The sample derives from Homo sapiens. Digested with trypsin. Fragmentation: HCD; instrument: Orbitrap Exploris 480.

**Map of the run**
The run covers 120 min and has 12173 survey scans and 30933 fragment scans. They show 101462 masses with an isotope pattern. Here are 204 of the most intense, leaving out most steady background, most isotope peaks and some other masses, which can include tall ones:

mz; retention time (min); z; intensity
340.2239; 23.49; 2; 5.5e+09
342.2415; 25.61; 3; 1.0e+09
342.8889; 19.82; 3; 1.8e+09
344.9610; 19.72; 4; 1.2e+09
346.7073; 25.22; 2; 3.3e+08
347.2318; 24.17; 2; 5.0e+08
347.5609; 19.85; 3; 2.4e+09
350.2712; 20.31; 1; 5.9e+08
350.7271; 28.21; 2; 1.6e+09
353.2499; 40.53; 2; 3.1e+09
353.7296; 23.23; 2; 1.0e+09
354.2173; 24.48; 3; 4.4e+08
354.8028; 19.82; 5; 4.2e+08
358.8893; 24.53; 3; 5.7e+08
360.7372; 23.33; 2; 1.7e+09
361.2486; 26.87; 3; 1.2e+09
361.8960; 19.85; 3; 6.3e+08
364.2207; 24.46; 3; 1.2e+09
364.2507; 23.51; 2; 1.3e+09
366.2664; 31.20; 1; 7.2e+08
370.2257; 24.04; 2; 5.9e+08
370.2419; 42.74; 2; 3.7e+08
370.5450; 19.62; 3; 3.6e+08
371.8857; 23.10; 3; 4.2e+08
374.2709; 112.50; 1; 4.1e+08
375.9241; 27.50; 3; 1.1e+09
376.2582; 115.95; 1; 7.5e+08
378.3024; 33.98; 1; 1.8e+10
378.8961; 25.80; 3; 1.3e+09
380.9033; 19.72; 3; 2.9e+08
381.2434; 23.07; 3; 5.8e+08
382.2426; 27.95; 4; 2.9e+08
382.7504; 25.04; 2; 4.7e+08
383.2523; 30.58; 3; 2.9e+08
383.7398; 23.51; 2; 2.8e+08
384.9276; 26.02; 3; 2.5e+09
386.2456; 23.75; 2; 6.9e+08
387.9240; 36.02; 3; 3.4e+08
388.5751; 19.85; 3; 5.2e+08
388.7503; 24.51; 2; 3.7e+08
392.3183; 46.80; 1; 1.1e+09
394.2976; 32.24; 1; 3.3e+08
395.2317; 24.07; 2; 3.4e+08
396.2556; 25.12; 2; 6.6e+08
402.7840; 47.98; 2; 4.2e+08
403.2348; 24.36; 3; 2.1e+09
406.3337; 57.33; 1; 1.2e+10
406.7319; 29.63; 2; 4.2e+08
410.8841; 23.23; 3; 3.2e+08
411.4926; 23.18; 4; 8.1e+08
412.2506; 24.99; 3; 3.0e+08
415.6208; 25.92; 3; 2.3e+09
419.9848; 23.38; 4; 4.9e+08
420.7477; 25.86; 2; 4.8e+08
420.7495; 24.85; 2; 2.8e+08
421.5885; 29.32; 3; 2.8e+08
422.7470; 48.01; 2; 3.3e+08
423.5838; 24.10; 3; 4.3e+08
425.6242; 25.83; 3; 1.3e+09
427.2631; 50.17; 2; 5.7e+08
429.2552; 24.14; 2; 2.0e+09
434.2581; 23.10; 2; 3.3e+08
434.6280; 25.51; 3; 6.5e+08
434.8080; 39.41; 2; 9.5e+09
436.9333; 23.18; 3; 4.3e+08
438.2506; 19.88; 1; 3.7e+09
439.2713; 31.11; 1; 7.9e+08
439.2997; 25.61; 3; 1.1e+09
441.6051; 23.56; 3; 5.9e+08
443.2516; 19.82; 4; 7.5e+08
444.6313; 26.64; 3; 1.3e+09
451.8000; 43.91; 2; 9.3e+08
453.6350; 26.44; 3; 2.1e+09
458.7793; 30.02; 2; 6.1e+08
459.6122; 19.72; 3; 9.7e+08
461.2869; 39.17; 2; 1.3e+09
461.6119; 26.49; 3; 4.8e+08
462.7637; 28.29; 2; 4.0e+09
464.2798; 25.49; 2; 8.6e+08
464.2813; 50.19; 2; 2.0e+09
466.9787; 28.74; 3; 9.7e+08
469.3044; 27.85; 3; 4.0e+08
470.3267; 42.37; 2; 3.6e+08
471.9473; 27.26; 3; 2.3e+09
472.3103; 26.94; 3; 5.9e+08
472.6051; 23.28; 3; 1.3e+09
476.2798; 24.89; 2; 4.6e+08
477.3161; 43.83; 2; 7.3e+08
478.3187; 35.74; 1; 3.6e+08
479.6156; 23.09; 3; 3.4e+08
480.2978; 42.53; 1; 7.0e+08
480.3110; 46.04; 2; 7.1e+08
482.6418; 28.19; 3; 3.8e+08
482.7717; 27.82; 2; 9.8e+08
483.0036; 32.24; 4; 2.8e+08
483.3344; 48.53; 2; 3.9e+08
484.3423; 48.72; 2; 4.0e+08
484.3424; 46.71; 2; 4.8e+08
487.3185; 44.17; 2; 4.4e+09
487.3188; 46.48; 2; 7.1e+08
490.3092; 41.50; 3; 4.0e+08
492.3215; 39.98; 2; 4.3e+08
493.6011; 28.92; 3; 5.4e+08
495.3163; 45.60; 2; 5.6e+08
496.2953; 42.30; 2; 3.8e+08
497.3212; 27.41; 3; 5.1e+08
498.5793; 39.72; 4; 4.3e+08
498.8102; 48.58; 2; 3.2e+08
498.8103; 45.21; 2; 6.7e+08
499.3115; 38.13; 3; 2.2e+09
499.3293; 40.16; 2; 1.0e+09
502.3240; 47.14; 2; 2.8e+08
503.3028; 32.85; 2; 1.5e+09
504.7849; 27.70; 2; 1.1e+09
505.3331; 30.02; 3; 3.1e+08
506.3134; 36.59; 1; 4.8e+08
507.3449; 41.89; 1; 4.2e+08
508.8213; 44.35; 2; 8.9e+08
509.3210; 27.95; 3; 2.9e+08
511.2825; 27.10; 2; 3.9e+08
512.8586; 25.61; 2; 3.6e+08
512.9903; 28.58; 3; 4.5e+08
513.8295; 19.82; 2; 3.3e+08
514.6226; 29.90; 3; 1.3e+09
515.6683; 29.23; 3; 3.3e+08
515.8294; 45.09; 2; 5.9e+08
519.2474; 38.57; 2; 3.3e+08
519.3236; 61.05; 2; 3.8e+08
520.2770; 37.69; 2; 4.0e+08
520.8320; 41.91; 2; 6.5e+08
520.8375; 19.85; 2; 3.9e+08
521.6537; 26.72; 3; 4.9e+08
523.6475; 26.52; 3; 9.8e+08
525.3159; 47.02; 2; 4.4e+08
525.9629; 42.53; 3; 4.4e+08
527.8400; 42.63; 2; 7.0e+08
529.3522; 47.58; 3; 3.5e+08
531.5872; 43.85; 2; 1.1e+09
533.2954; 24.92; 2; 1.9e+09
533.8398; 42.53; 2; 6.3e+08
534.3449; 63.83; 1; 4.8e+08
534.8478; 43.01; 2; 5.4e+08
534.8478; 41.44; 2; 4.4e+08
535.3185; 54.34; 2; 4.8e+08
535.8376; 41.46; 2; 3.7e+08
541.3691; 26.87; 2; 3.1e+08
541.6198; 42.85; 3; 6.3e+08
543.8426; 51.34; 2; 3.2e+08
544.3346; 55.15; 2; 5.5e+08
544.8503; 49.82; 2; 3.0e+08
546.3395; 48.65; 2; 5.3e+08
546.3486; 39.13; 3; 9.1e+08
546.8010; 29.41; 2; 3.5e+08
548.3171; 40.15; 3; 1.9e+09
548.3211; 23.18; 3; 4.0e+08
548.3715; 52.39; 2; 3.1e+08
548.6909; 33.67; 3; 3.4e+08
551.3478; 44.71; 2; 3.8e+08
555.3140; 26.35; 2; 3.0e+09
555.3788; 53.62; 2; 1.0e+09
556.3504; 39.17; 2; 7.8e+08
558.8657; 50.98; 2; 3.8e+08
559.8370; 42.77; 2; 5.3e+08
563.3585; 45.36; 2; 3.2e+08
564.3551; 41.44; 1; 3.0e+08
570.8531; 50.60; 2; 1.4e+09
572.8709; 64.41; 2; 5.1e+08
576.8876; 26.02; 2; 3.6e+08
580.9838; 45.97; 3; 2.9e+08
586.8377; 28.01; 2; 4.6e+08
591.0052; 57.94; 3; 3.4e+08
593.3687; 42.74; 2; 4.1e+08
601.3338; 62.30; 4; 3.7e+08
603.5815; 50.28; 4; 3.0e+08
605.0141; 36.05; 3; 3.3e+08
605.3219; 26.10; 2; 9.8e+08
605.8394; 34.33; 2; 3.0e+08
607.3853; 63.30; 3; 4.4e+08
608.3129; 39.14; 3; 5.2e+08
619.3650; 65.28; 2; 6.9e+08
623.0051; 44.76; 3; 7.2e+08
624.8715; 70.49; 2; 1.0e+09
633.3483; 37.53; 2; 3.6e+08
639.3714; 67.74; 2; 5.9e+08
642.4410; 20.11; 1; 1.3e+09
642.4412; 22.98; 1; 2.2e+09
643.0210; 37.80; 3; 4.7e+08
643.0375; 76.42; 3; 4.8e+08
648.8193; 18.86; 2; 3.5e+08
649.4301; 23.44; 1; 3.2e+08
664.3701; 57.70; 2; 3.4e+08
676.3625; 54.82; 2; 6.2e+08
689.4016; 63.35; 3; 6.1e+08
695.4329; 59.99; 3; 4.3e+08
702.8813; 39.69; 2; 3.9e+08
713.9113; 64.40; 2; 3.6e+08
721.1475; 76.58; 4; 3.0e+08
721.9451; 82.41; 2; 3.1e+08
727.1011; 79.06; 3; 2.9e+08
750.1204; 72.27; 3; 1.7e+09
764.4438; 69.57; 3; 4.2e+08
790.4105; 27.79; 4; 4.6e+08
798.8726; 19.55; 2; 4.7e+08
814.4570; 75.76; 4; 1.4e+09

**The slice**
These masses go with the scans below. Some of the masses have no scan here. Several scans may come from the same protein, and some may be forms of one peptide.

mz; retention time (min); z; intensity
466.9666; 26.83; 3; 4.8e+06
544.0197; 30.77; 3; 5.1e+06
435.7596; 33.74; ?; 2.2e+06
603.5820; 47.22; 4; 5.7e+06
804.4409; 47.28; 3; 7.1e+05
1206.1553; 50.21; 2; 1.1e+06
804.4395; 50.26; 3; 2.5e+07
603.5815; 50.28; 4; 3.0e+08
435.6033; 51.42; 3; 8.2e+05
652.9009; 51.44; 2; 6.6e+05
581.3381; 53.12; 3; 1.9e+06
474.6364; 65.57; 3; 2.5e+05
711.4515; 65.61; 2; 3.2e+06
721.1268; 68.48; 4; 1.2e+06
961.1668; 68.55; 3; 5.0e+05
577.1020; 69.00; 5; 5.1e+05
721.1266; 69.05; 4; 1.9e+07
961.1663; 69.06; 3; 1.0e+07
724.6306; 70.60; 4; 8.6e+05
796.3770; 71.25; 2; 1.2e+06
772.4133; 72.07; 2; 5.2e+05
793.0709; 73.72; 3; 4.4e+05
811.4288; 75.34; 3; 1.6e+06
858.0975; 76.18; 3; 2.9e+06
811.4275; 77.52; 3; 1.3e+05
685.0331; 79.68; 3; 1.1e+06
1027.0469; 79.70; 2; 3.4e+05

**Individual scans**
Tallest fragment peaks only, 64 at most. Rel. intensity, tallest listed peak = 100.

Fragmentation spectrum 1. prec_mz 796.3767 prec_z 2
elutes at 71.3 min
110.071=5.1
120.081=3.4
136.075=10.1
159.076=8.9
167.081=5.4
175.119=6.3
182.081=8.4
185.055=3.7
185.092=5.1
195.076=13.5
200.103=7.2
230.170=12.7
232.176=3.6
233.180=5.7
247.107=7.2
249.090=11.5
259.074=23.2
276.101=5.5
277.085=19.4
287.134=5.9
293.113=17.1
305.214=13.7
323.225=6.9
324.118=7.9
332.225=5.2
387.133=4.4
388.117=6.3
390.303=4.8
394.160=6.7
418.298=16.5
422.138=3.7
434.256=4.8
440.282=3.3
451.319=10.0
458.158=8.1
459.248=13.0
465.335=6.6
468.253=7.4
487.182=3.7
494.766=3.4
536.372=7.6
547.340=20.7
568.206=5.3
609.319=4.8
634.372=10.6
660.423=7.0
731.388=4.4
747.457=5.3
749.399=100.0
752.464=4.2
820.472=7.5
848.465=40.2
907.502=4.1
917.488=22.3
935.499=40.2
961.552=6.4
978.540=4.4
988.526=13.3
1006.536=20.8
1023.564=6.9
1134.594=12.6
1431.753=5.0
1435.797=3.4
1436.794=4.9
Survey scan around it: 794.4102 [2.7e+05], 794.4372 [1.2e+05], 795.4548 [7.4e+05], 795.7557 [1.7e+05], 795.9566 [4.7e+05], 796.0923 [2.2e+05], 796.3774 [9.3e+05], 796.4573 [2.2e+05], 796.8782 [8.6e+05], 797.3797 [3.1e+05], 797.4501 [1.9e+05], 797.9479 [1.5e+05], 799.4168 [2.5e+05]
Fragment matches: [(182.081, "y1 +Y"), (458.158, "y3 +M[Oxidation]E"), (418.298, "b1 +[TMTpro]-L"), (547.340, "b2 +E"), (634.372, "b3 +S"), (749.399, "b4 +D"), (848.465, "b5 +V"), (935.499, "b6 +S"), (1006.536, "b7 +A"), (1134.594, "b8 +Q"), (293.113, "y2-H2O"), (394.160, "y3-CH4SO"), (568.206, "y4-H2O"), (731.388, "b4-H2O"), (917.488, "b6-H2O"), (988.526, "b7-H2O"), (390.303, "a1"), (820.472, "a5"), (907.502, "a6"), (978.540, "a7"), (159.076, "SA internal"), (200.103, "AQ internal"), (249.090, "M[Oxidation]E-CO internal"), (259.074, "M[Oxidation]E-H2O internal"), (276.101, "QM[Oxidation] internal"), (277.085, "M[Oxidation]E internal"), (287.134, "SAQ internal"), (136.075, "immonium Y"), (305.214, "whole tag")]
Proposed peptides:
- [TMTpro]-LESDVSAQM[Oxidation]EY [99%]
Protein: Fibrinogen beta chain (FGB, P02675)

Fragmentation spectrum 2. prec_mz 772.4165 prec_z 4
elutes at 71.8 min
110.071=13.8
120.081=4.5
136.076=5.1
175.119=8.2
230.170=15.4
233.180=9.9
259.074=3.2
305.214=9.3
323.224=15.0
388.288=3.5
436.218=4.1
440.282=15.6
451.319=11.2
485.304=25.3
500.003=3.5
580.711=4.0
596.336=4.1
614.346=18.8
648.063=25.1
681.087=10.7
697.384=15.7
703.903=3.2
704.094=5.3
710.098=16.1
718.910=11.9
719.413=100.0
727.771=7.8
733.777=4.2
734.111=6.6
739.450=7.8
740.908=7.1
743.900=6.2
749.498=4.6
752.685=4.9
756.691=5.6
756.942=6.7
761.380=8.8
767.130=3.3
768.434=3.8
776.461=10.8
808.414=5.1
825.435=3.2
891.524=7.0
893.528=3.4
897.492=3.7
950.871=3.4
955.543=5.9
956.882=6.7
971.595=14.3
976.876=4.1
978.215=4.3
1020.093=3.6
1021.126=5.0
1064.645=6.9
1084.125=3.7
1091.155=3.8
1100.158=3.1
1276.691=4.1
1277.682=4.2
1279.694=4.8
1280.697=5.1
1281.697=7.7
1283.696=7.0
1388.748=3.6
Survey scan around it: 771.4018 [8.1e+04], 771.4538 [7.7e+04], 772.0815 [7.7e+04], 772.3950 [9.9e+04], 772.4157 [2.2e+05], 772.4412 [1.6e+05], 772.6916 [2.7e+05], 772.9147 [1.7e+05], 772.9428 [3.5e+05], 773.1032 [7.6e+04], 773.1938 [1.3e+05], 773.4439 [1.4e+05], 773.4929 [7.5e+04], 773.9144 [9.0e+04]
Fragment matches: nothing assigned
Proposed peptides: unassigned

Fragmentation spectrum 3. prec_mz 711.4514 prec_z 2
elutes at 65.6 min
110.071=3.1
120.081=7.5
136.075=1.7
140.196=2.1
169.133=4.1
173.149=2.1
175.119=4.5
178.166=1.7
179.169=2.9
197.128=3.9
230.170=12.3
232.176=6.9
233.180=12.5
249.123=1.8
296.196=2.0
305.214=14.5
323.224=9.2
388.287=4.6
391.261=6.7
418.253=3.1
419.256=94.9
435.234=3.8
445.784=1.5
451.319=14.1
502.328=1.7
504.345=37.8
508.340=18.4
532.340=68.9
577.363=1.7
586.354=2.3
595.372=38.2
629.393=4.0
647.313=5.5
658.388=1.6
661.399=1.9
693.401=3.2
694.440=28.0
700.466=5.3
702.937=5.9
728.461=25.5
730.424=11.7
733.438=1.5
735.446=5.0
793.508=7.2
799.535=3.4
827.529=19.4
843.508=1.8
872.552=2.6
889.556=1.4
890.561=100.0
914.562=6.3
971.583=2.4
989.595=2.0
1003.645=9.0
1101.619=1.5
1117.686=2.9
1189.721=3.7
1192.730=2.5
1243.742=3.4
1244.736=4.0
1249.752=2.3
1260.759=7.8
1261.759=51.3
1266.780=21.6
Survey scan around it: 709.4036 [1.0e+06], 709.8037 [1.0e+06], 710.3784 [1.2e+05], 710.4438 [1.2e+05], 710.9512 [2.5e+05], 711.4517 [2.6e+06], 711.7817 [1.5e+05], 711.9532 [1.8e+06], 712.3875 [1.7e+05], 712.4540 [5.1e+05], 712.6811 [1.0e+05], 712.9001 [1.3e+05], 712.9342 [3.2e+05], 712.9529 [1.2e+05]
Fragment matches: [(451.319, "y1 +K[TMTpro]"), (508.340, "y2 +G"), (595.372, "y3 +S"), (694.440, "y4 +V"), (793.508, "y5 +V"), (890.561, "y6 +P"), (445.784, "y6++"), (1003.645, "y7 +I"), (502.328, "y7++"), (419.256, "b1 +[TMTpro]-N"), (532.340, "b2 +I"), (629.393, "b3 +P"), (728.461, "b4 +V"), (827.529, "b5 +V"), (914.562, "b6 +S"), (971.583, "b7 +G"), (577.363, "y3-H2O"), (872.552, "y6-H2O"), (391.261, "a1"), (504.345, "a2"), (700.466, "a4"), (799.535, "a5"), (702.937, "precursor-NH3++"), (169.133, "PV-CO internal"), (197.128, "PV internal"), (296.196, "PVV internal"), (305.214, "whole tag")]
Proposed peptides:
- [TMTpro]-NIPVVSGK[TMTpro] [99%]
Protein: Fibrinogen beta chain (FGB, P02675)

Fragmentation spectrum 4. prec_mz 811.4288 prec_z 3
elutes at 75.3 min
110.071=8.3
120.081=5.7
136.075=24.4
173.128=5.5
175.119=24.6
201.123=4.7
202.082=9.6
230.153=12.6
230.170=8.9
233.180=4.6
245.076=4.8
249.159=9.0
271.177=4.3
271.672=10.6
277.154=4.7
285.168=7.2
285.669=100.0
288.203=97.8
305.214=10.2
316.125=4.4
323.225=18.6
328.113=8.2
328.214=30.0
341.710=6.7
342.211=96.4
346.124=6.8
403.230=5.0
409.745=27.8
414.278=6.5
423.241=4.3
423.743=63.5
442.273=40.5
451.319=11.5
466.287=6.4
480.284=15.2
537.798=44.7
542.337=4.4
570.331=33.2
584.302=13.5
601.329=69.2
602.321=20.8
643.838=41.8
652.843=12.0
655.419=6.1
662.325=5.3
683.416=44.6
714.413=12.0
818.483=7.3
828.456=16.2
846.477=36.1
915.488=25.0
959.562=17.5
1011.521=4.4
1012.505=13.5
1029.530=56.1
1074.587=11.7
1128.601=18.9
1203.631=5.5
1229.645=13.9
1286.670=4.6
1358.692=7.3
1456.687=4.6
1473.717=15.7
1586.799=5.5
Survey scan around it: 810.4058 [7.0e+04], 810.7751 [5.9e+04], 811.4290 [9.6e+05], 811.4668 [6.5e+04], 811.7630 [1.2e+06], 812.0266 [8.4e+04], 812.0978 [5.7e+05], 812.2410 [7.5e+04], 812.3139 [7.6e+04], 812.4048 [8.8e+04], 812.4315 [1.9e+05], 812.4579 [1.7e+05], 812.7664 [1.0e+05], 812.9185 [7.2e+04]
Fragment matches: [(175.119, "y1 +R"), (288.203, "y2 +L"), (403.230, "y3 +N[Deamidated]"), (601.329, "y5 +PT"), (714.413, "y6 +I"), (828.456, "y7 +N"), (915.488, "y8 +S"), (1029.530, "y9 +N"), (1128.601, "y10 +V"), (1229.645, "y11 +T"), (1358.692, "y12 +E"), (1473.717, "y13 +D"), (1586.799, "y14 +I"), (442.273, "b1 +[TMTpro]-H"), (570.331, "b2 +Q"), (285.669, "b2++"), (683.416, "b3 +L"), (342.211, "b3++"), (846.477, "b4 +Y"), (423.743, "b4++"), (959.562, "b5 +I"), (480.284, "b5++"), (1074.587, "b6 +D"), (537.798, "b6++"), (1203.631, "b7 +E"), (602.321, "b7++"), (652.843, "b8++ +T"), (271.177, "y2-NH3"), (584.302, "y5-NH3"), (1011.521, "y9-H2O"), (1012.505, "y9-NH3"), (1456.687, "y13-NH3"), (277.154, "b2-NH3++"), (1286.670, "b8-H2O"), (643.838, "b8-H2O++"), (414.278, "a1"), (542.337, "a2"), (655.419, "a3"), (818.483, "a4"), (173.128, "TV-CO internal"), (201.123, "TV internal"), (202.082, "NS internal"), (245.076, "DE internal"), (316.125, "NSN internal"), (328.113, "DET-H2O internal"), (346.124, "DET internal"), (110.071, "immonium H"), (136.075, "immonium Y"), (305.214, "whole tag")]
Proposed peptides:
- [TMTpro]-HQLYIDETVNSNIPTN[Deamidated]LR [99%]
Protein: Fibrinogen beta chain (FGB, P02675)

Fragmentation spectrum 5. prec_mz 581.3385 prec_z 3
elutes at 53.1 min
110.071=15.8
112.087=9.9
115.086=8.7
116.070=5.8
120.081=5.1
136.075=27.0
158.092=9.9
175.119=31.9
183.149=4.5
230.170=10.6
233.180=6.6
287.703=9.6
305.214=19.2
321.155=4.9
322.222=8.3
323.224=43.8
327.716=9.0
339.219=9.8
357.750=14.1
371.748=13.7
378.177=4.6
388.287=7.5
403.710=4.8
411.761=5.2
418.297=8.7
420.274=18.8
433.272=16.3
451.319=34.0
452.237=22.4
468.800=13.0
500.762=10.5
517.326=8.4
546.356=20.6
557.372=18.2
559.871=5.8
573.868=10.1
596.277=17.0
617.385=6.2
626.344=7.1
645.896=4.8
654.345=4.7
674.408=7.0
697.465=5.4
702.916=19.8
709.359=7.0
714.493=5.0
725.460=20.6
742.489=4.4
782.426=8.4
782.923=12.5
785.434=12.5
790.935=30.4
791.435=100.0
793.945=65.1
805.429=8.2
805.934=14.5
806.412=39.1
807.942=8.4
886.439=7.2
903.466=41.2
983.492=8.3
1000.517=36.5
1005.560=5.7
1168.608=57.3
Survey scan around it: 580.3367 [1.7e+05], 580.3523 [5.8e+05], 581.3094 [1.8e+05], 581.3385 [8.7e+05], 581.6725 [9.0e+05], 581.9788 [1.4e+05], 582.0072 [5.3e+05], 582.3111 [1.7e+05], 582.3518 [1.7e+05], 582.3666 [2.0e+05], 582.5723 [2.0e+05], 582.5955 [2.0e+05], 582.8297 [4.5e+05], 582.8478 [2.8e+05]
Fragment matches: [(175.119, "y1 +R"), (596.277, "y6"), (709.359, "y7 +I"), (806.412, "y8 +P"), (403.710, "y8++"), (903.466, "y9 +P"), (452.237, "y9++"), (1000.517, "y10 +P"), (500.762, "y10++"), (1168.608, "y12 +PA"), (418.297, "b1 +[TMTpro]-L"), (287.703, "b2++ +R"), (742.489, "b4 +PA"), (371.748, "b4++"), (420.274, "b5++ +P"), (468.800, "b6++ +P"), (517.326, "b7++ +P"), (573.868, "b8++ +I"), (617.385, "b9++ +S"), (645.896, "b10++ +G"), (674.408, "b11++ +G"), (702.916, "b12++ +G"), (158.092, "y1-NH3"), (321.155, "y2-NH3"), (378.177, "y3-NH3"), (886.439, "y9-NH3"), (983.492, "y10-NH3"), (654.345, "y13-NH3++"), (557.372, "b2-NH3"), (327.716, "b3-NH3++"), (725.460, "b4-NH3"), (411.761, "b5-NH3++"), (714.493, "a4"), (112.087, "immonium R-NH3"), (136.075, "immonium Y"), (305.214, "whole tag")]
Proposed peptides:
- [TMTpro]-LRPAPPPISGGGYR [99%]
Protein: Fibrinogen beta chain (FGB, P02675)

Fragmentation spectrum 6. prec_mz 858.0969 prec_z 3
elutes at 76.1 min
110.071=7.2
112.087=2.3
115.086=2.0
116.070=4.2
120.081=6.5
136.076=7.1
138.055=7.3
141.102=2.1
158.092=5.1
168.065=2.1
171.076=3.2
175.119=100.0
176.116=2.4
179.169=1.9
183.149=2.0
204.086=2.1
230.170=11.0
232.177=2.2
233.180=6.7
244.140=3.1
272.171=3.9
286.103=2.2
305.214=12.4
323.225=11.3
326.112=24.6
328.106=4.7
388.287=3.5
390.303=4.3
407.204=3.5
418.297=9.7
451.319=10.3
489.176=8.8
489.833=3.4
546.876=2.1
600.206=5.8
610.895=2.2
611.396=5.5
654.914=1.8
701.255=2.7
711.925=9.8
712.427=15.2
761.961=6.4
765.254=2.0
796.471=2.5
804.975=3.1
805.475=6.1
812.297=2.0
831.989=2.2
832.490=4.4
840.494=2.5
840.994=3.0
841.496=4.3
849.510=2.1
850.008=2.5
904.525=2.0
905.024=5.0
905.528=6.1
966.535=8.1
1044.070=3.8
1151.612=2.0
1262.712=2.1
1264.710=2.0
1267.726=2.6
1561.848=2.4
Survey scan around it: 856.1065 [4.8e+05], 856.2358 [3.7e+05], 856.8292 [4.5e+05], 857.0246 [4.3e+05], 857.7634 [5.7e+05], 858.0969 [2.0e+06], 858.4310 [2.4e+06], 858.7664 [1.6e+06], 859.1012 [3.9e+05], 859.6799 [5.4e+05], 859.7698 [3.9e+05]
Fragment matches: [(175.119, "y1 +R"), (326.112, "y2 +C[Trioxidation]"), (489.176, "y3 +Y"), (765.254, "y5 +M[Oxidation]E"), (418.297, "b1 +[TMTpro]-I"), (489.833, "b3++ +QK[TMTpro]"), (610.895, "b5++ +LE"), (711.925, "b7++ +SD"), (804.975, "b9++ +VS"), (840.494, "b10++ +A"), (904.525, "b11++ +Q"), (158.092, "y1-NH3"), (600.206, "y4-H2O"), (701.255, "y5-CH4SO"), (390.303, "a1"), (112.087, "immonium R-NH3"), (136.076, "immonium Y"), (305.214, "whole tag"), (712.427, "b7++ 13C"), (840.994, "b10++ 13C"), (841.496, "b10++ 13C2")]
Proposed peptides:
- [TMTpro]-IQK[TMTpro]LESDVSAQM[Oxidation]EYC[Trioxidation]R [90%]
Protein: Fibrinogen beta chain (FGB, P02675)

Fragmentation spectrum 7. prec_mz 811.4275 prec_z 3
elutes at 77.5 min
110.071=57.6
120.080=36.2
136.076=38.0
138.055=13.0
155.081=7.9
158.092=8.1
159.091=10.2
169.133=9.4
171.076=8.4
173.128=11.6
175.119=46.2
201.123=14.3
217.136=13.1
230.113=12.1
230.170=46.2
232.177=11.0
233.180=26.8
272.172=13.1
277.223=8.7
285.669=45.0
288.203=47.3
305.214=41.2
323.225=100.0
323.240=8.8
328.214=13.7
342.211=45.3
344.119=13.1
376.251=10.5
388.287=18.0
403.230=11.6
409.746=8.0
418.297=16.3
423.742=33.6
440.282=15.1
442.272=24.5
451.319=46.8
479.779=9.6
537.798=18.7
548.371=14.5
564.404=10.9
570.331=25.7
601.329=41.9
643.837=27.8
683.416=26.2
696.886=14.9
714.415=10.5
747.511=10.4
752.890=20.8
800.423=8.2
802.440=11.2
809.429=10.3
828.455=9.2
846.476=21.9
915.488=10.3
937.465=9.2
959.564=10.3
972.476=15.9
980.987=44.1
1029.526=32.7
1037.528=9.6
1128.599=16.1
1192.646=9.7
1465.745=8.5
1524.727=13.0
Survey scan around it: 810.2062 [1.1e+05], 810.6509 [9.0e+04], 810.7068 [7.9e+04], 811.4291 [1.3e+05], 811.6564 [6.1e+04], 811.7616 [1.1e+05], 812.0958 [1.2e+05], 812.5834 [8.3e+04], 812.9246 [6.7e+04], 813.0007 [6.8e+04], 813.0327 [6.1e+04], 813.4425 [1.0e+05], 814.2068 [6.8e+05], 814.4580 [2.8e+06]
The same precursor as scan 4, but 2 min later. The peaks in common include scan 4's y2, y3, y5, y6, y7, y8, y9 and y10.
Fragment matches: [(175.119, "y1 +R"), (288.203, "y2 +L"), (403.230, "y3 +N[Deamidated]"), (601.329, "y5 +PT"), (714.415, "y6 +I"), (828.455, "y7 +N"), (915.488, "y8 +S"), (1029.526, "y9 +N"), (1128.599, "y10 +V"), (442.272, "b1 +[TMTpro]-H"), (570.331, "b2 +Q"), (285.669, "b2++"), (683.416, "b3 +L"), (342.211, "b3++"), (846.476, "b4 +Y"), (423.742, "b4++"), (959.564, "b5 +I"), (537.798, "b6++ +D"), (158.092, "y1-NH3"), (643.837, "b8-H2O++"), (173.128, "TV-CO internal"), (201.123, "TV internal"), (110.071, "immonium H"), (136.076, "immonium Y"), (305.214, "whole tag")]
Proposed peptides:
- [TMTpro]-HQLYIDETVNSNIPTN[Deamidated]LR [99%]
Protein: Fibrinogen beta chain (FGB, P02675)

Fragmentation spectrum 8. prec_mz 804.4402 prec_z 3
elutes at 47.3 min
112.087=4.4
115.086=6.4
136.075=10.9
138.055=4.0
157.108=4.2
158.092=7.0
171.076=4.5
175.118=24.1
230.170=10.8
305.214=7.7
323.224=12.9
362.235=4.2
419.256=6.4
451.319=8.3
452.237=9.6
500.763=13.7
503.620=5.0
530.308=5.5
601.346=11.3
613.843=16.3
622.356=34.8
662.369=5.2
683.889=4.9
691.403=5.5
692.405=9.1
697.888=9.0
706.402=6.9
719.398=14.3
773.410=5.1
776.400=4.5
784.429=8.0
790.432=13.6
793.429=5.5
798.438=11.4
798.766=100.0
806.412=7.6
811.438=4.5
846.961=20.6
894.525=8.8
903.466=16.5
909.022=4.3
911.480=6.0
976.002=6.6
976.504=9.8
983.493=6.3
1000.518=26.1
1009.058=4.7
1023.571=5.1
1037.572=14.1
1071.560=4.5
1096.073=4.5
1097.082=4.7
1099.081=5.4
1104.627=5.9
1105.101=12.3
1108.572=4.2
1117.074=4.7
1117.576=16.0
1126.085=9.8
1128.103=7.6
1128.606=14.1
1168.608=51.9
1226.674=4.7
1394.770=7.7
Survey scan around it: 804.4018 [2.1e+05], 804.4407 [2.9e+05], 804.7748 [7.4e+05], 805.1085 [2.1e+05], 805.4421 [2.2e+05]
Compared with scan 5, the neutral mass is about 669.31 Da heavier. Shared peaks include that scan's y1, y8, y9, y9++, y10, y10++ and y12. Shifted by that mass, divided by the ion's charge: scan 5's b2++ to 622.356 (b8++ here), b4++ to 706.402 (b10++ here), b11++ to 1009.058 (b17++ here), b12++ to 1037.572 (b18++ here).
Fragment matches: [(175.118, "y1 +R"), (806.412, "y8"), (903.466, "y9 +P"), (452.237, "y9++"), (1000.518, "y10 +P"), (500.763, "y10++"), (1071.560, "y11 +A"), (1168.608, "y12 +P"), (811.438, "y16++"), (846.961, "y17++ +A"), (911.480, "y18++ +E"), (976.002, "y19++ +E"), (719.398, "b3 +[TMTpro]-REE"), (790.432, "b4 +A"), (622.356, "b8++"), (706.402, "b10++ +PA"), (1009.058, "b17++"), (1037.572, "b18++ +G"), (157.108, "y1-H2O"), (158.092, "y1-NH3"), (983.493, "y10-NH3"), (773.410, "b4-NH3"), (1226.674, "b8-NH3"), (613.843, "b8-NH3++"), (662.369, "b9-NH3++"), (1394.770, "b10-NH3"), (697.888, "b10-NH3++"), (691.403, "a3"), (798.438, "precursor-H2O+++"), (798.766, "precursor-NH3+++"), (112.087, "immonium R-NH3"), (136.075, "immonium Y"), (305.214, "whole tag"), (976.504, "y19++ 13C")]
Proposed peptides:
- [TMTpro]-REEAPSLRPAPPPISGGGYR [99%]
Protein: Fibrinogen beta chain (FGB, P02675)

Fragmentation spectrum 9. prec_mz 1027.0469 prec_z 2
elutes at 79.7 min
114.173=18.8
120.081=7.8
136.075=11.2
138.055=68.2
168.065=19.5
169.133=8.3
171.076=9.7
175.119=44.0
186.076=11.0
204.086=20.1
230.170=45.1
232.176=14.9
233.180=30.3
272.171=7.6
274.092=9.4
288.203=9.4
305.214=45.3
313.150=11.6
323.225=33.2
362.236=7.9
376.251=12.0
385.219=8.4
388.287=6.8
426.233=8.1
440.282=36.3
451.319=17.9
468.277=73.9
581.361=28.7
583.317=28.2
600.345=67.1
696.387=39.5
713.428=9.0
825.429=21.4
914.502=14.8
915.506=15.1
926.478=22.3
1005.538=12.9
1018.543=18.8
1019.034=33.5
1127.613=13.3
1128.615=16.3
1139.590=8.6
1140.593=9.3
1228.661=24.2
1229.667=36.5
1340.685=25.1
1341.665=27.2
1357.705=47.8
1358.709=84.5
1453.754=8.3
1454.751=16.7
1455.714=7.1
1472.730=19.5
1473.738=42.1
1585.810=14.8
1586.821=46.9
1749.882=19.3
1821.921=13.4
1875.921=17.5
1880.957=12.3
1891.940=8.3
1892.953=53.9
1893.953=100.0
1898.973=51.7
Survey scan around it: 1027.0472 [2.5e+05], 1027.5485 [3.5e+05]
Fragment matches: [(175.119, "y1 +R"), (288.203, "y2 +L"), (600.345, "y5 +PTN"), (713.428, "y6 +I"), (914.502, "y8 +SN"), (1127.613, "y10 +VN"), (1228.661, "y11 +T"), (1357.705, "y12 +E"), (1472.730, "y13 +D"), (1585.810, "y14 +I"), (468.277, "b1 +[TMTpro]-Y"), (581.361, "b2 +I"), (696.387, "b3 +D"), (825.429, "b4 +E"), (926.478, "b5 +T"), (1139.590, "b7 +VN"), (1453.754, "b10 +SNI"), (385.219, "y3-NH3"), (583.317, "y5-NH3"), (1455.714, "y13-NH3"), (440.282, "a1"), (313.150, "PTN internal"), (426.233, "NIPT internal"), (136.075, "immonium Y"), (305.214, "whole tag"), (915.506, "y8 13C"), (1128.615, "y10 13C"), (1140.593, "b7 13C"), (1229.667, "y11 13C")]
Proposed peptides:
- [TMTpro]-YIDETVNSNIPTNLR [99%]
Protein: Fibrinogen beta chain (FGB, P02675)

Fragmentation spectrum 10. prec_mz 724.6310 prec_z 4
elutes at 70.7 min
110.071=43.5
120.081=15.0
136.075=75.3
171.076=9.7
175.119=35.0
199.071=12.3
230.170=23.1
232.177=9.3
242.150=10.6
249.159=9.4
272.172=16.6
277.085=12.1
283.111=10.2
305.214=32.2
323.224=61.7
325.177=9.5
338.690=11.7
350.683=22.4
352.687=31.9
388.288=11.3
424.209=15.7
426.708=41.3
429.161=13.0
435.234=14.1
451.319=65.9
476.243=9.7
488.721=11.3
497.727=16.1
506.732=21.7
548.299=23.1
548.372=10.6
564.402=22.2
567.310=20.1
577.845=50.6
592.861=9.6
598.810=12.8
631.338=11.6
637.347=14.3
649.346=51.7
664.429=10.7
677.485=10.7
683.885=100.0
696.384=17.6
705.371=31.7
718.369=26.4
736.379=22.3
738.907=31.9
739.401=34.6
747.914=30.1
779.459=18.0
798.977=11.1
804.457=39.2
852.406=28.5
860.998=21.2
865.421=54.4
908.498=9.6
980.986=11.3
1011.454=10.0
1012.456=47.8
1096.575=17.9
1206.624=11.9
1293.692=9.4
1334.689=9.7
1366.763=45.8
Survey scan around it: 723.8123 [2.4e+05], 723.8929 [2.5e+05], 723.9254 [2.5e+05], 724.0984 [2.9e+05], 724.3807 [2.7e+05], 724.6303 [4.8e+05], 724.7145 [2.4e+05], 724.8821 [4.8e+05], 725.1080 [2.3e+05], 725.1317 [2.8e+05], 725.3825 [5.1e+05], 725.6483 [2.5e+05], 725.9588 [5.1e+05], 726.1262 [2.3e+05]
Fragment matches: nothing assigned
Proposed peptides: no confident match

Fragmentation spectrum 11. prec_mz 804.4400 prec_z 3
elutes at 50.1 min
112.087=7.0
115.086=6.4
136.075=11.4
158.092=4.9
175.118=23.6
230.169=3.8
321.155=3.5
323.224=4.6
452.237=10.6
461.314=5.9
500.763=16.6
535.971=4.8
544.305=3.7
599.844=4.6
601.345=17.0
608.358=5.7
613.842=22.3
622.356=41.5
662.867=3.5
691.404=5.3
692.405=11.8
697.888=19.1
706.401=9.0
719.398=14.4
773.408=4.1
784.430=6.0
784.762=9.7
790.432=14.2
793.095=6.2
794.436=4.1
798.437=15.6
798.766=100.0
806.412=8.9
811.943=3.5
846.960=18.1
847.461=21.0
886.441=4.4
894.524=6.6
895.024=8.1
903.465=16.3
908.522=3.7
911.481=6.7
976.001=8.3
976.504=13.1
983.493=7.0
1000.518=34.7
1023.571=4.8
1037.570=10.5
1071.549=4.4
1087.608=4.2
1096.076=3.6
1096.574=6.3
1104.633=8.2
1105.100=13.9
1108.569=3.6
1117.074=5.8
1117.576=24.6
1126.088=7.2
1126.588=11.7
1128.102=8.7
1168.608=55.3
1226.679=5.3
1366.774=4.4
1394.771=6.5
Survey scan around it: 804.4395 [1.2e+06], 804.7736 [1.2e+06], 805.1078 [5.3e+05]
Same precursor as scan 8, but 3 min later. Recurring here: that scan's y9++, y10, y10++, y11, y12, y17++, y18++ and y19++.
Fragment matches: [(175.118, "y1 +R"), (806.412, "y8"), (903.465, "y9 +P"), (452.237, "y9++"), (1000.518, "y10 +P"), (500.763, "y10++"), (1071.549, "y11 +A"), (1168.608, "y12 +P"), (846.960, "y17++"), (911.481, "y18++ +E"), (976.001, "y19++ +E"), (461.314, "b1 +[TMTpro]-R"), (719.398, "b3 +EE"), (790.432, "b4 +A"), (1087.608, "b7 +PSL"), (544.305, "b7++"), (622.356, "b8++ +R"), (706.401, "b10++ +PA"), (908.522, "b14++"), (1037.570, "b18++"), (158.092, "y1-NH3"), (321.155, "y2-NH3"), (886.441, "y9-NH3"), (983.493, "y10-NH3"), (773.408, "b4-NH3"), (1226.679, "b8-NH3"), (613.842, "b8-NH3++"), (1394.771, "b10-NH3"), (697.888, "b10-NH3++"), (691.404, "a3"), (798.437, "precursor-H2O+++"), (798.766, "precursor-NH3+++"), (112.087, "immonium R-NH3"), (136.075, "immonium Y"), (847.461, "y17++ 13C"), (976.504, "y19++ 13C")]
Proposed peptides:
- [TMTpro]-REEAPSLRPAPPPISGGGYR [99%]
Protein: Fibrinogen beta chain (FGB, P02675)

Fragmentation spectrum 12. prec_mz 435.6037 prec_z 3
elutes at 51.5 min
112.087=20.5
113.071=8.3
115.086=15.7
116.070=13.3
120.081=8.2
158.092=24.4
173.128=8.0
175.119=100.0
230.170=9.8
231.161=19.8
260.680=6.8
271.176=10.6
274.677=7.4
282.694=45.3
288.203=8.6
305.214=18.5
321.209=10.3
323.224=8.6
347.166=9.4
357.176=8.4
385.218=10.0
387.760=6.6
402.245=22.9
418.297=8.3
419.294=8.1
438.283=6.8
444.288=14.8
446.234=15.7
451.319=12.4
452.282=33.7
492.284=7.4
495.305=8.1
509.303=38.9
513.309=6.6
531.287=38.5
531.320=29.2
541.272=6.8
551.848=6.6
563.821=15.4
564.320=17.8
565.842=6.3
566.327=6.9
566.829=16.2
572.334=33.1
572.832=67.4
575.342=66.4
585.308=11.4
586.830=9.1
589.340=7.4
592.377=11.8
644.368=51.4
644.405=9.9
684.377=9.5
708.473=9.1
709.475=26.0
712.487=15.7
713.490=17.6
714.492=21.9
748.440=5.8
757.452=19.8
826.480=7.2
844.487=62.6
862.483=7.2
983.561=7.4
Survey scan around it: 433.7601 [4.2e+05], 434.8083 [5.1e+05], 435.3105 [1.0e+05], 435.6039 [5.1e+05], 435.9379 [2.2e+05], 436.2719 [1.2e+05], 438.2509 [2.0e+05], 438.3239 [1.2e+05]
Fragment matches: [(175.119, "y1 +R"), (288.203, "y2 +L"), (402.245, "y3 +N"), (531.287, "y4 +E"), (644.368, "y5 +L"), (757.452, "y6 +I"), (844.487, "y7 +S"), (231.161, "b1++ +[TMTpro]-R"), (274.677, "b2++ +S"), (387.760, "b4++ +IL"), (452.282, "b5++ +E"), (509.303, "b6++ +N"), (565.842, "b7++ +L"), (158.092, "y1-NH3"), (271.176, "y2-NH3"), (385.218, "y3-NH3"), (826.480, "y7-H2O"), (531.320, "b2-NH3"), (644.405, "b3-NH3"), (357.176, "LEN internal"), (112.087, "immonium R-NH3"), (305.214, "whole tag")]
Proposed peptides:
- [TMTpro]-RSILENLR [99%]
Protein: Fibrinogen beta chain (FGB, P02675)

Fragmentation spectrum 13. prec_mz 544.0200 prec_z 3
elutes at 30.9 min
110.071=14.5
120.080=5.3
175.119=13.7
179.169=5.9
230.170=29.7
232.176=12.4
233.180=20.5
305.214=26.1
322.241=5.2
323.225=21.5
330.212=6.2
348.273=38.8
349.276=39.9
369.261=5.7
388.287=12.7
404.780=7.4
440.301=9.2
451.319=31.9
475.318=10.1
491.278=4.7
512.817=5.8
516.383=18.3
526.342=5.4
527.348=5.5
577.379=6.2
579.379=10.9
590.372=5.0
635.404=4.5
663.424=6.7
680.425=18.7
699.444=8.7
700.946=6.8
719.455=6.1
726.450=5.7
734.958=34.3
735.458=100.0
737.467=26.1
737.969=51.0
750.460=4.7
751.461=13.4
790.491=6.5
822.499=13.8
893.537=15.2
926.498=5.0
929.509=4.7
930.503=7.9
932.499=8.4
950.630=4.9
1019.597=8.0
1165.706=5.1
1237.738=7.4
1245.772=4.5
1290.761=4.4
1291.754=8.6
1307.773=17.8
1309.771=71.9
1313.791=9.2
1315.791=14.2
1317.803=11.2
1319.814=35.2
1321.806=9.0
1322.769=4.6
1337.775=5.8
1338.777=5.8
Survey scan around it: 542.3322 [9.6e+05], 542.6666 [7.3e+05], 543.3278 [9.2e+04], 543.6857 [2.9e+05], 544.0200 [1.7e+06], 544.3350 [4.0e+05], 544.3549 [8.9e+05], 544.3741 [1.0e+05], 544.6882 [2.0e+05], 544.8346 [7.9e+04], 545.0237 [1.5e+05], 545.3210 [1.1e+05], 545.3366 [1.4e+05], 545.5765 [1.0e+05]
Fragment matches: [(451.319, "y1 +K[TMTpro]"), (579.379, "y2 +Q"), (680.425, "y3 +T"), (751.461, "y4 +A"), (822.499, "y5 +A"), (893.537, "y6 +A"), (369.261, "b1++ +[TMTpro]-K[TMTpro]"), (404.780, "b2++ +A"), (440.301, "b3++ +A"), (950.630, "b4 +A"), (526.342, "b5++ +T"), (590.372, "b6++ +Q"), (305.214, "whole tag")]
Proposed peptides:
- [TMTpro]-K[TMTpro]AAATQK[TMTpro] [90%]
Protein: Fibrinogen beta chain (FGB, P02675)

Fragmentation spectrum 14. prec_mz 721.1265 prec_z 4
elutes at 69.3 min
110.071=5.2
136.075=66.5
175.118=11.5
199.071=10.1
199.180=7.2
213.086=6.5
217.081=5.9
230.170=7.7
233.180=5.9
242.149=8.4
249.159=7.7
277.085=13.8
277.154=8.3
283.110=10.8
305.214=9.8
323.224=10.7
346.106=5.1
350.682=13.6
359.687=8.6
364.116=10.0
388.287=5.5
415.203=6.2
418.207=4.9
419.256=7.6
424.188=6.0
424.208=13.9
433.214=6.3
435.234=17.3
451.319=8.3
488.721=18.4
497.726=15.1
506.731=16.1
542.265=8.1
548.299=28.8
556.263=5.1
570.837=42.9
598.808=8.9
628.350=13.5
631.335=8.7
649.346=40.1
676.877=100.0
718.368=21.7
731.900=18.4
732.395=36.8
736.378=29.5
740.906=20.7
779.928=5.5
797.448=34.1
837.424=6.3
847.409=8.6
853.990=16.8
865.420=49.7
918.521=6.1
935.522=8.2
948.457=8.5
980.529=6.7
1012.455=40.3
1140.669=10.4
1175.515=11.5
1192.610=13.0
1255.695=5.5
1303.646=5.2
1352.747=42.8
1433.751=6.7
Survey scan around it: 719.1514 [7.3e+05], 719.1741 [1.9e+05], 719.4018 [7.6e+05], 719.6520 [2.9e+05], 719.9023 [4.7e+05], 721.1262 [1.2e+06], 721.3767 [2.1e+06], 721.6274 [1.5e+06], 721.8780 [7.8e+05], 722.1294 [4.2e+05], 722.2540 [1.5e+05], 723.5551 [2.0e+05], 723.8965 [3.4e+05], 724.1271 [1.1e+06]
Fragment matches: [(175.118, "y1 +R"), (435.234, "y3 +PY"), (1140.669, "y7"), (570.837, "y7++"), (1255.695, "y8 +D"), (628.350, "y8++"), (1352.747, "y9 +P"), (676.877, "y9++"), (740.906, "y10++ +Q"), (797.448, "y11++ +I"), (853.990, "y12++ +L"), (935.522, "y13++ +Y"), (419.256, "b2 +[TMTpro]-GG"), (548.299, "b3 +E"), (649.346, "b4 +T"), (736.378, "b5 +S"), (865.420, "b6 +E"), (1012.455, "b7 +M[Oxidation]"), (1175.515, "b8 +Y"), (418.207, "y3-NH3"), (731.900, "y10-H2O++"), (732.395, "y10-NH3++"), (631.335, "b4-H2O"), (718.368, "b5-H2O"), (847.409, "b6-H2O"), (948.457, "b7-CH4SO"), (837.424, "a6"), (199.071, "SE-H2O internal"), (213.086, "PD internal"), (217.081, "SE internal"), (242.149, "IQ internal"), (249.159, "YL-CO internal"), (277.085, "EM[Oxidation] internal"), (277.154, "YL internal"), (346.106, "SEM[Oxidation]-H2O internal"), (364.116, "SEM[Oxidation] internal"), (424.188, "M[Oxidation]YL internal"), (918.521, "PDSSVK[TMTpro] internal"), (136.075, "immonium Y"), (305.214, "whole tag")]
Proposed peptides:
- [TMTpro]-GGETSEM[Oxidation]YLIQPDSSVK[TMTpro]PYR [99%]
Protein: Fibrinogen beta chain (FGB, P02675)

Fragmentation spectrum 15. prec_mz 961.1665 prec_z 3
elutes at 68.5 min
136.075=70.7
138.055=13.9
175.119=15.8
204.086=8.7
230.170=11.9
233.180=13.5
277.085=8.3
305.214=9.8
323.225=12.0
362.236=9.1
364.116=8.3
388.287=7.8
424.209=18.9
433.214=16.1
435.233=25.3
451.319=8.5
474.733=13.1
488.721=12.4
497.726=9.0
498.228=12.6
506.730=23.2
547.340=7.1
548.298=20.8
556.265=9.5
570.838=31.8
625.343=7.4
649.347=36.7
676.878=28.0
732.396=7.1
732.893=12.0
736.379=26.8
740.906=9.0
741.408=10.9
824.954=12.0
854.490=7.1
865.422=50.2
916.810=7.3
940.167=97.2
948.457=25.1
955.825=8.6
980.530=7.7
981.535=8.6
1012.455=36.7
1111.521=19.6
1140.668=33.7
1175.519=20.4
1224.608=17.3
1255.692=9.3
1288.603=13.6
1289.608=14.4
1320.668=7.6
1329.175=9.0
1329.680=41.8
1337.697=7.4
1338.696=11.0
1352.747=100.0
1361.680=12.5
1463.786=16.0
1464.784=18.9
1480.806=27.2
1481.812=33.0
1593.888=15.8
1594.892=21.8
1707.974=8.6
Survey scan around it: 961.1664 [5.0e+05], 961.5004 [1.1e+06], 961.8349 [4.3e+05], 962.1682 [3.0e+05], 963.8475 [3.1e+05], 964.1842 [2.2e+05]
The same neutral mass as scan 14, at another charge. The peaks in common include that scan's y1, y3, y7, y7++, y8, y9, y9++ and y10++.
Fragment matches: [(175.119, "y1 +R"), (435.233, "y3 +PY"), (1140.668, "y7"), (570.838, "y7++"), (1255.692, "y8 +D"), (1352.747, "y9 +P"), (676.878, "y9++"), (1480.806, "y10 +Q"), (740.906, "y10++"), (1593.888, "y11 +I"), (362.236, "b1 +[TMTpro]-G"), (548.298, "b3 +GE"), (649.347, "b4 +T"), (736.379, "b5 +S"), (865.422, "b6 +E"), (1012.455, "b7 +M[Oxidation]"), (1175.519, "b8 +Y"), (1288.603, "b9 +L"), (1463.786, "y10-NH3"), (732.396, "y10-NH3++"), (948.457, "b7-CH4SO"), (1111.521, "b8-CH4SO"), (1224.608, "b9-CH4SO"), (1337.697, "b10-CH4SO"), (277.085, "EM[Oxidation] internal"), (364.116, "SEM[Oxidation] internal"), (136.075, "immonium Y"), (305.214, "whole tag"), (732.893, "y10-NH3++ 13C"), (741.408, "y10++ 13C"), (1289.608, "b9 13C"), (1338.696, "b10-CH4SO 13C"), (1464.784, "y10-NH3 13C"), (1481.812, "y10 13C"), (1594.892, "y11 13C")]
Proposed peptides:
- [TMTpro]-GGETSEM[Oxidation]YLIQPDSSVK[TMTpro]PYR [99%]
Protein: Fibrinogen beta chain (FGB, P02675)

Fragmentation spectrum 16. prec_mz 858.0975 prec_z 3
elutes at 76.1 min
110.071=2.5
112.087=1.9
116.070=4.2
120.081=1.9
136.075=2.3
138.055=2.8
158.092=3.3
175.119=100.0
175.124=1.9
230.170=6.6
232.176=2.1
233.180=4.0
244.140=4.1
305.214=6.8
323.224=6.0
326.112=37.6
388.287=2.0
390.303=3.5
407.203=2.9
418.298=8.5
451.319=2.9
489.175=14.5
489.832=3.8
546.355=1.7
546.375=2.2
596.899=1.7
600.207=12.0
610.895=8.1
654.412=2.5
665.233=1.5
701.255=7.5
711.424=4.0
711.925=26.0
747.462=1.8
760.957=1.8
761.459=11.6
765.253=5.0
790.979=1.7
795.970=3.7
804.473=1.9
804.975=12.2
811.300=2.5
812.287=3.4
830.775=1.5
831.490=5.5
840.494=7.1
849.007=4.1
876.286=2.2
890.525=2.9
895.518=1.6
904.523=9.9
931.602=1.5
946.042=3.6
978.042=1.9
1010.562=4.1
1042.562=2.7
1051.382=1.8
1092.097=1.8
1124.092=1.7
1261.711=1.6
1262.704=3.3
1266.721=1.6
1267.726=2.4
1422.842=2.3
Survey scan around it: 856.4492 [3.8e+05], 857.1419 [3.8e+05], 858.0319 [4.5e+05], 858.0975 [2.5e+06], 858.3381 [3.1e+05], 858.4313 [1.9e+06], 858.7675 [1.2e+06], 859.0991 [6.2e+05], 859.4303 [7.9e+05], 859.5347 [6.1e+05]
Same precursor as scan 6 and at about the same time. Shared peaks include that scan's b7++, b9++, b10++, b11++, y1, y2, y3 and y5.
Fragment matches: [(175.119, "y1 +R"), (326.112, "y2 +C[Trioxidation]"), (489.175, "y3 +Y"), (765.253, "y5 +M[Oxidation]E"), (1051.382, "y8 +SAQ"), (418.298, "b1 +[TMTpro]-I"), (546.355, "b2 +Q"), (489.832, "b3++ +K[TMTpro]"), (546.375, "b4++ +L"), (610.895, "b5++ +E"), (654.412, "b6++ +S"), (1422.842, "b7 +D"), (711.925, "b7++"), (761.459, "b8++ +V"), (804.975, "b9++ +S"), (840.494, "b10++ +A"), (904.523, "b11++ +Q"), (978.042, "b12++ +M[Oxidation]"), (1042.562, "b13++ +E"), (1124.092, "b14++ +Y"), (158.092, "y1-NH3"), (600.207, "y4-H2O"), (701.255, "y5-CH4SO"), (876.286, "y6-NH3"), (795.970, "b9-H2O++"), (831.490, "b10-H2O++"), (895.518, "b11-H2O++"), (390.303, "a1"), (112.087, "immonium R-NH3"), (136.075, "immonium Y"), (305.214, "whole tag")]
Proposed peptides:
- [TMTpro]-IQK[TMTpro]LESDVSAQM[Oxidation]EYC[Trioxidation]R [90%]
Protein: Fibrinogen beta chain (FGB, P02675)

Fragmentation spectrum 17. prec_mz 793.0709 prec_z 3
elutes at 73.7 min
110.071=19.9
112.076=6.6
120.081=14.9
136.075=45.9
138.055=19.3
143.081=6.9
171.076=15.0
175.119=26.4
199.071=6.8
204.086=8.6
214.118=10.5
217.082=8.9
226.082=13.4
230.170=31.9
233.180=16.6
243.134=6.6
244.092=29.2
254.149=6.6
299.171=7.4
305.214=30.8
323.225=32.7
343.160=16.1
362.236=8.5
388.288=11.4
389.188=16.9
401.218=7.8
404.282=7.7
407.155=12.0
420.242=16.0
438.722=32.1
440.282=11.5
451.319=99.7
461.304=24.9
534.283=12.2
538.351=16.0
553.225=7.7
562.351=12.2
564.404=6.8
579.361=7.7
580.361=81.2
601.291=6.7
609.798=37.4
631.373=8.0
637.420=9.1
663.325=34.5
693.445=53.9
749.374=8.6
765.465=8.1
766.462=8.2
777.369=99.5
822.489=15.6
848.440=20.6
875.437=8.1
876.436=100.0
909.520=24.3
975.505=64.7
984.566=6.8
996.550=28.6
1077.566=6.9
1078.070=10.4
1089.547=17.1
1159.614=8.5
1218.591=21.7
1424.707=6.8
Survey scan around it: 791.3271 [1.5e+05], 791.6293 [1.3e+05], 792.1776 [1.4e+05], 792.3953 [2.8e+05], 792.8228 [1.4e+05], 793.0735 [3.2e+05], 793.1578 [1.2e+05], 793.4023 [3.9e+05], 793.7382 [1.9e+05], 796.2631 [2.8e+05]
Fragment matches: [(451.319, "y1 +K[TMTpro]"), (580.361, "y2 +E"), (693.445, "y3 +L"), (822.489, "y4 +E"), (909.520, "y5 +S"), (996.550, "y6 +S"), (1159.614, "y7 +Y"), (420.242, "b1 +[TMTpro]-D"), (534.283, "b2 +N"), (663.325, "b3 +E"), (777.369, "b4 +N"), (876.436, "b5 +V"), (975.505, "b6 +V"), (1089.547, "b7 +N"), (1218.591, "b8 +E"), (562.351, "y2-H2O"), (749.374, "a4"), (848.440, "a5"), (199.071, "SE-H2O internal"), (214.118, "NV internal"), (217.082, "SE internal"), (226.082, "NE-H2O internal"), (243.134, "EL internal"), (244.092, "NE internal"), (343.160, "ENV internal"), (407.155, "NEY internal"), (136.075, "immonium Y"), (305.214, "whole tag")]
Proposed peptides:
- [TMTpro]-DNENVVNEYSSELEK[TMTpro] [99%]
Protein: Fibrinogen beta chain (FGB, P02675)

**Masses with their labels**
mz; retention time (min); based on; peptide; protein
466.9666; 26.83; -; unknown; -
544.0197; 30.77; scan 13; [TMTpro]-K[TMTpro]AAATQK[TMTpro]; FGB
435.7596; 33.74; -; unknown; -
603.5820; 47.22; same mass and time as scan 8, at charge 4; [TMTpro]-REEAPSLRPAPPPISGGGYR; FGB
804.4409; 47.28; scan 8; [TMTpro]-REEAPSLRPAPPPISGGGYR; FGB
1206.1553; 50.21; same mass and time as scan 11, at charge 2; [TMTpro]-REEAPSLRPAPPPISGGGYR; FGB
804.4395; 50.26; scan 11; [TMTpro]-REEAPSLRPAPPPISGGGYR; FGB
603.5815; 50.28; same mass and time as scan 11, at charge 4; [TMTpro]-REEAPSLRPAPPPISGGGYR; FGB
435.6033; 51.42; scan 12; [TMTpro]-RSILENLR; FGB
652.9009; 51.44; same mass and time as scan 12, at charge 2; [TMTpro]-RSILENLR; FGB
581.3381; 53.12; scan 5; [TMTpro]-LRPAPPPISGGGYR; FGB
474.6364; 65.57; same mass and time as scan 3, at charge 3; [TMTpro]-NIPVVSGK[TMTpro]; FGB
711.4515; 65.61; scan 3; [TMTpro]-NIPVVSGK[TMTpro]; FGB
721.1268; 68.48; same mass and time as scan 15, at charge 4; [TMTpro]-GGETSEM[Oxidation]YLIQPDSSVK[TMTpro]PYR; FGB
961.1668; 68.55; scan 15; [TMTpro]-GGETSEM[Oxidation]YLIQPDSSVK[TMTpro]PYR; FGB
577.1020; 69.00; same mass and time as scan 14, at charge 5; [TMTpro]-GGETSEM[Oxidation]YLIQPDSSVK[TMTpro]PYR; FGB
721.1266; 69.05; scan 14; [TMTpro]-GGETSEM[Oxidation]YLIQPDSSVK[TMTpro]PYR; FGB
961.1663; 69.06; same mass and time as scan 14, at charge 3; [TMTpro]-GGETSEM[Oxidation]YLIQPDSSVK[TMTpro]PYR; FGB
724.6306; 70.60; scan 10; unknown; -
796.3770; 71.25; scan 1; [TMTpro]-LESDVSAQM[Oxidation]EY; FGB
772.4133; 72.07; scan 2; unknown; -
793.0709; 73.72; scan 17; [TMTpro]-DNENVVNEYSSELEK[TMTpro]; FGB
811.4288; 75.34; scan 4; [TMTpro]-HQLYIDETVNSNIPTN[Deamidated]LR; FGB
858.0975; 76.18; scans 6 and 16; [TMTpro]-IQK[TMTpro]LESDVSAQM[Oxidation]EYC[Trioxidation]R; FGB
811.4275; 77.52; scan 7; [TMTpro]-HQLYIDETVNSNIPTN[Deamidated]LR; FGB
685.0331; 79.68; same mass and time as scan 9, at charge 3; [TMTpro]-YIDETVNSNIPTNLR; FGB
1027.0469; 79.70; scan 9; [TMTpro]-YIDETVNSNIPTNLR; FGB

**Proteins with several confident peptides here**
- Scans 1, 3, 4, 5, 6, 7, 8, 9, 11, 12, 13, 14, 15, 16 and 17: 11 peptides of Fibrinogen beta chain (FGB, P02675). These scans cover residues 53-72, 77-83, 164-196, 199-206, 209-224, 232-239 and 248-267 of its 491 residues.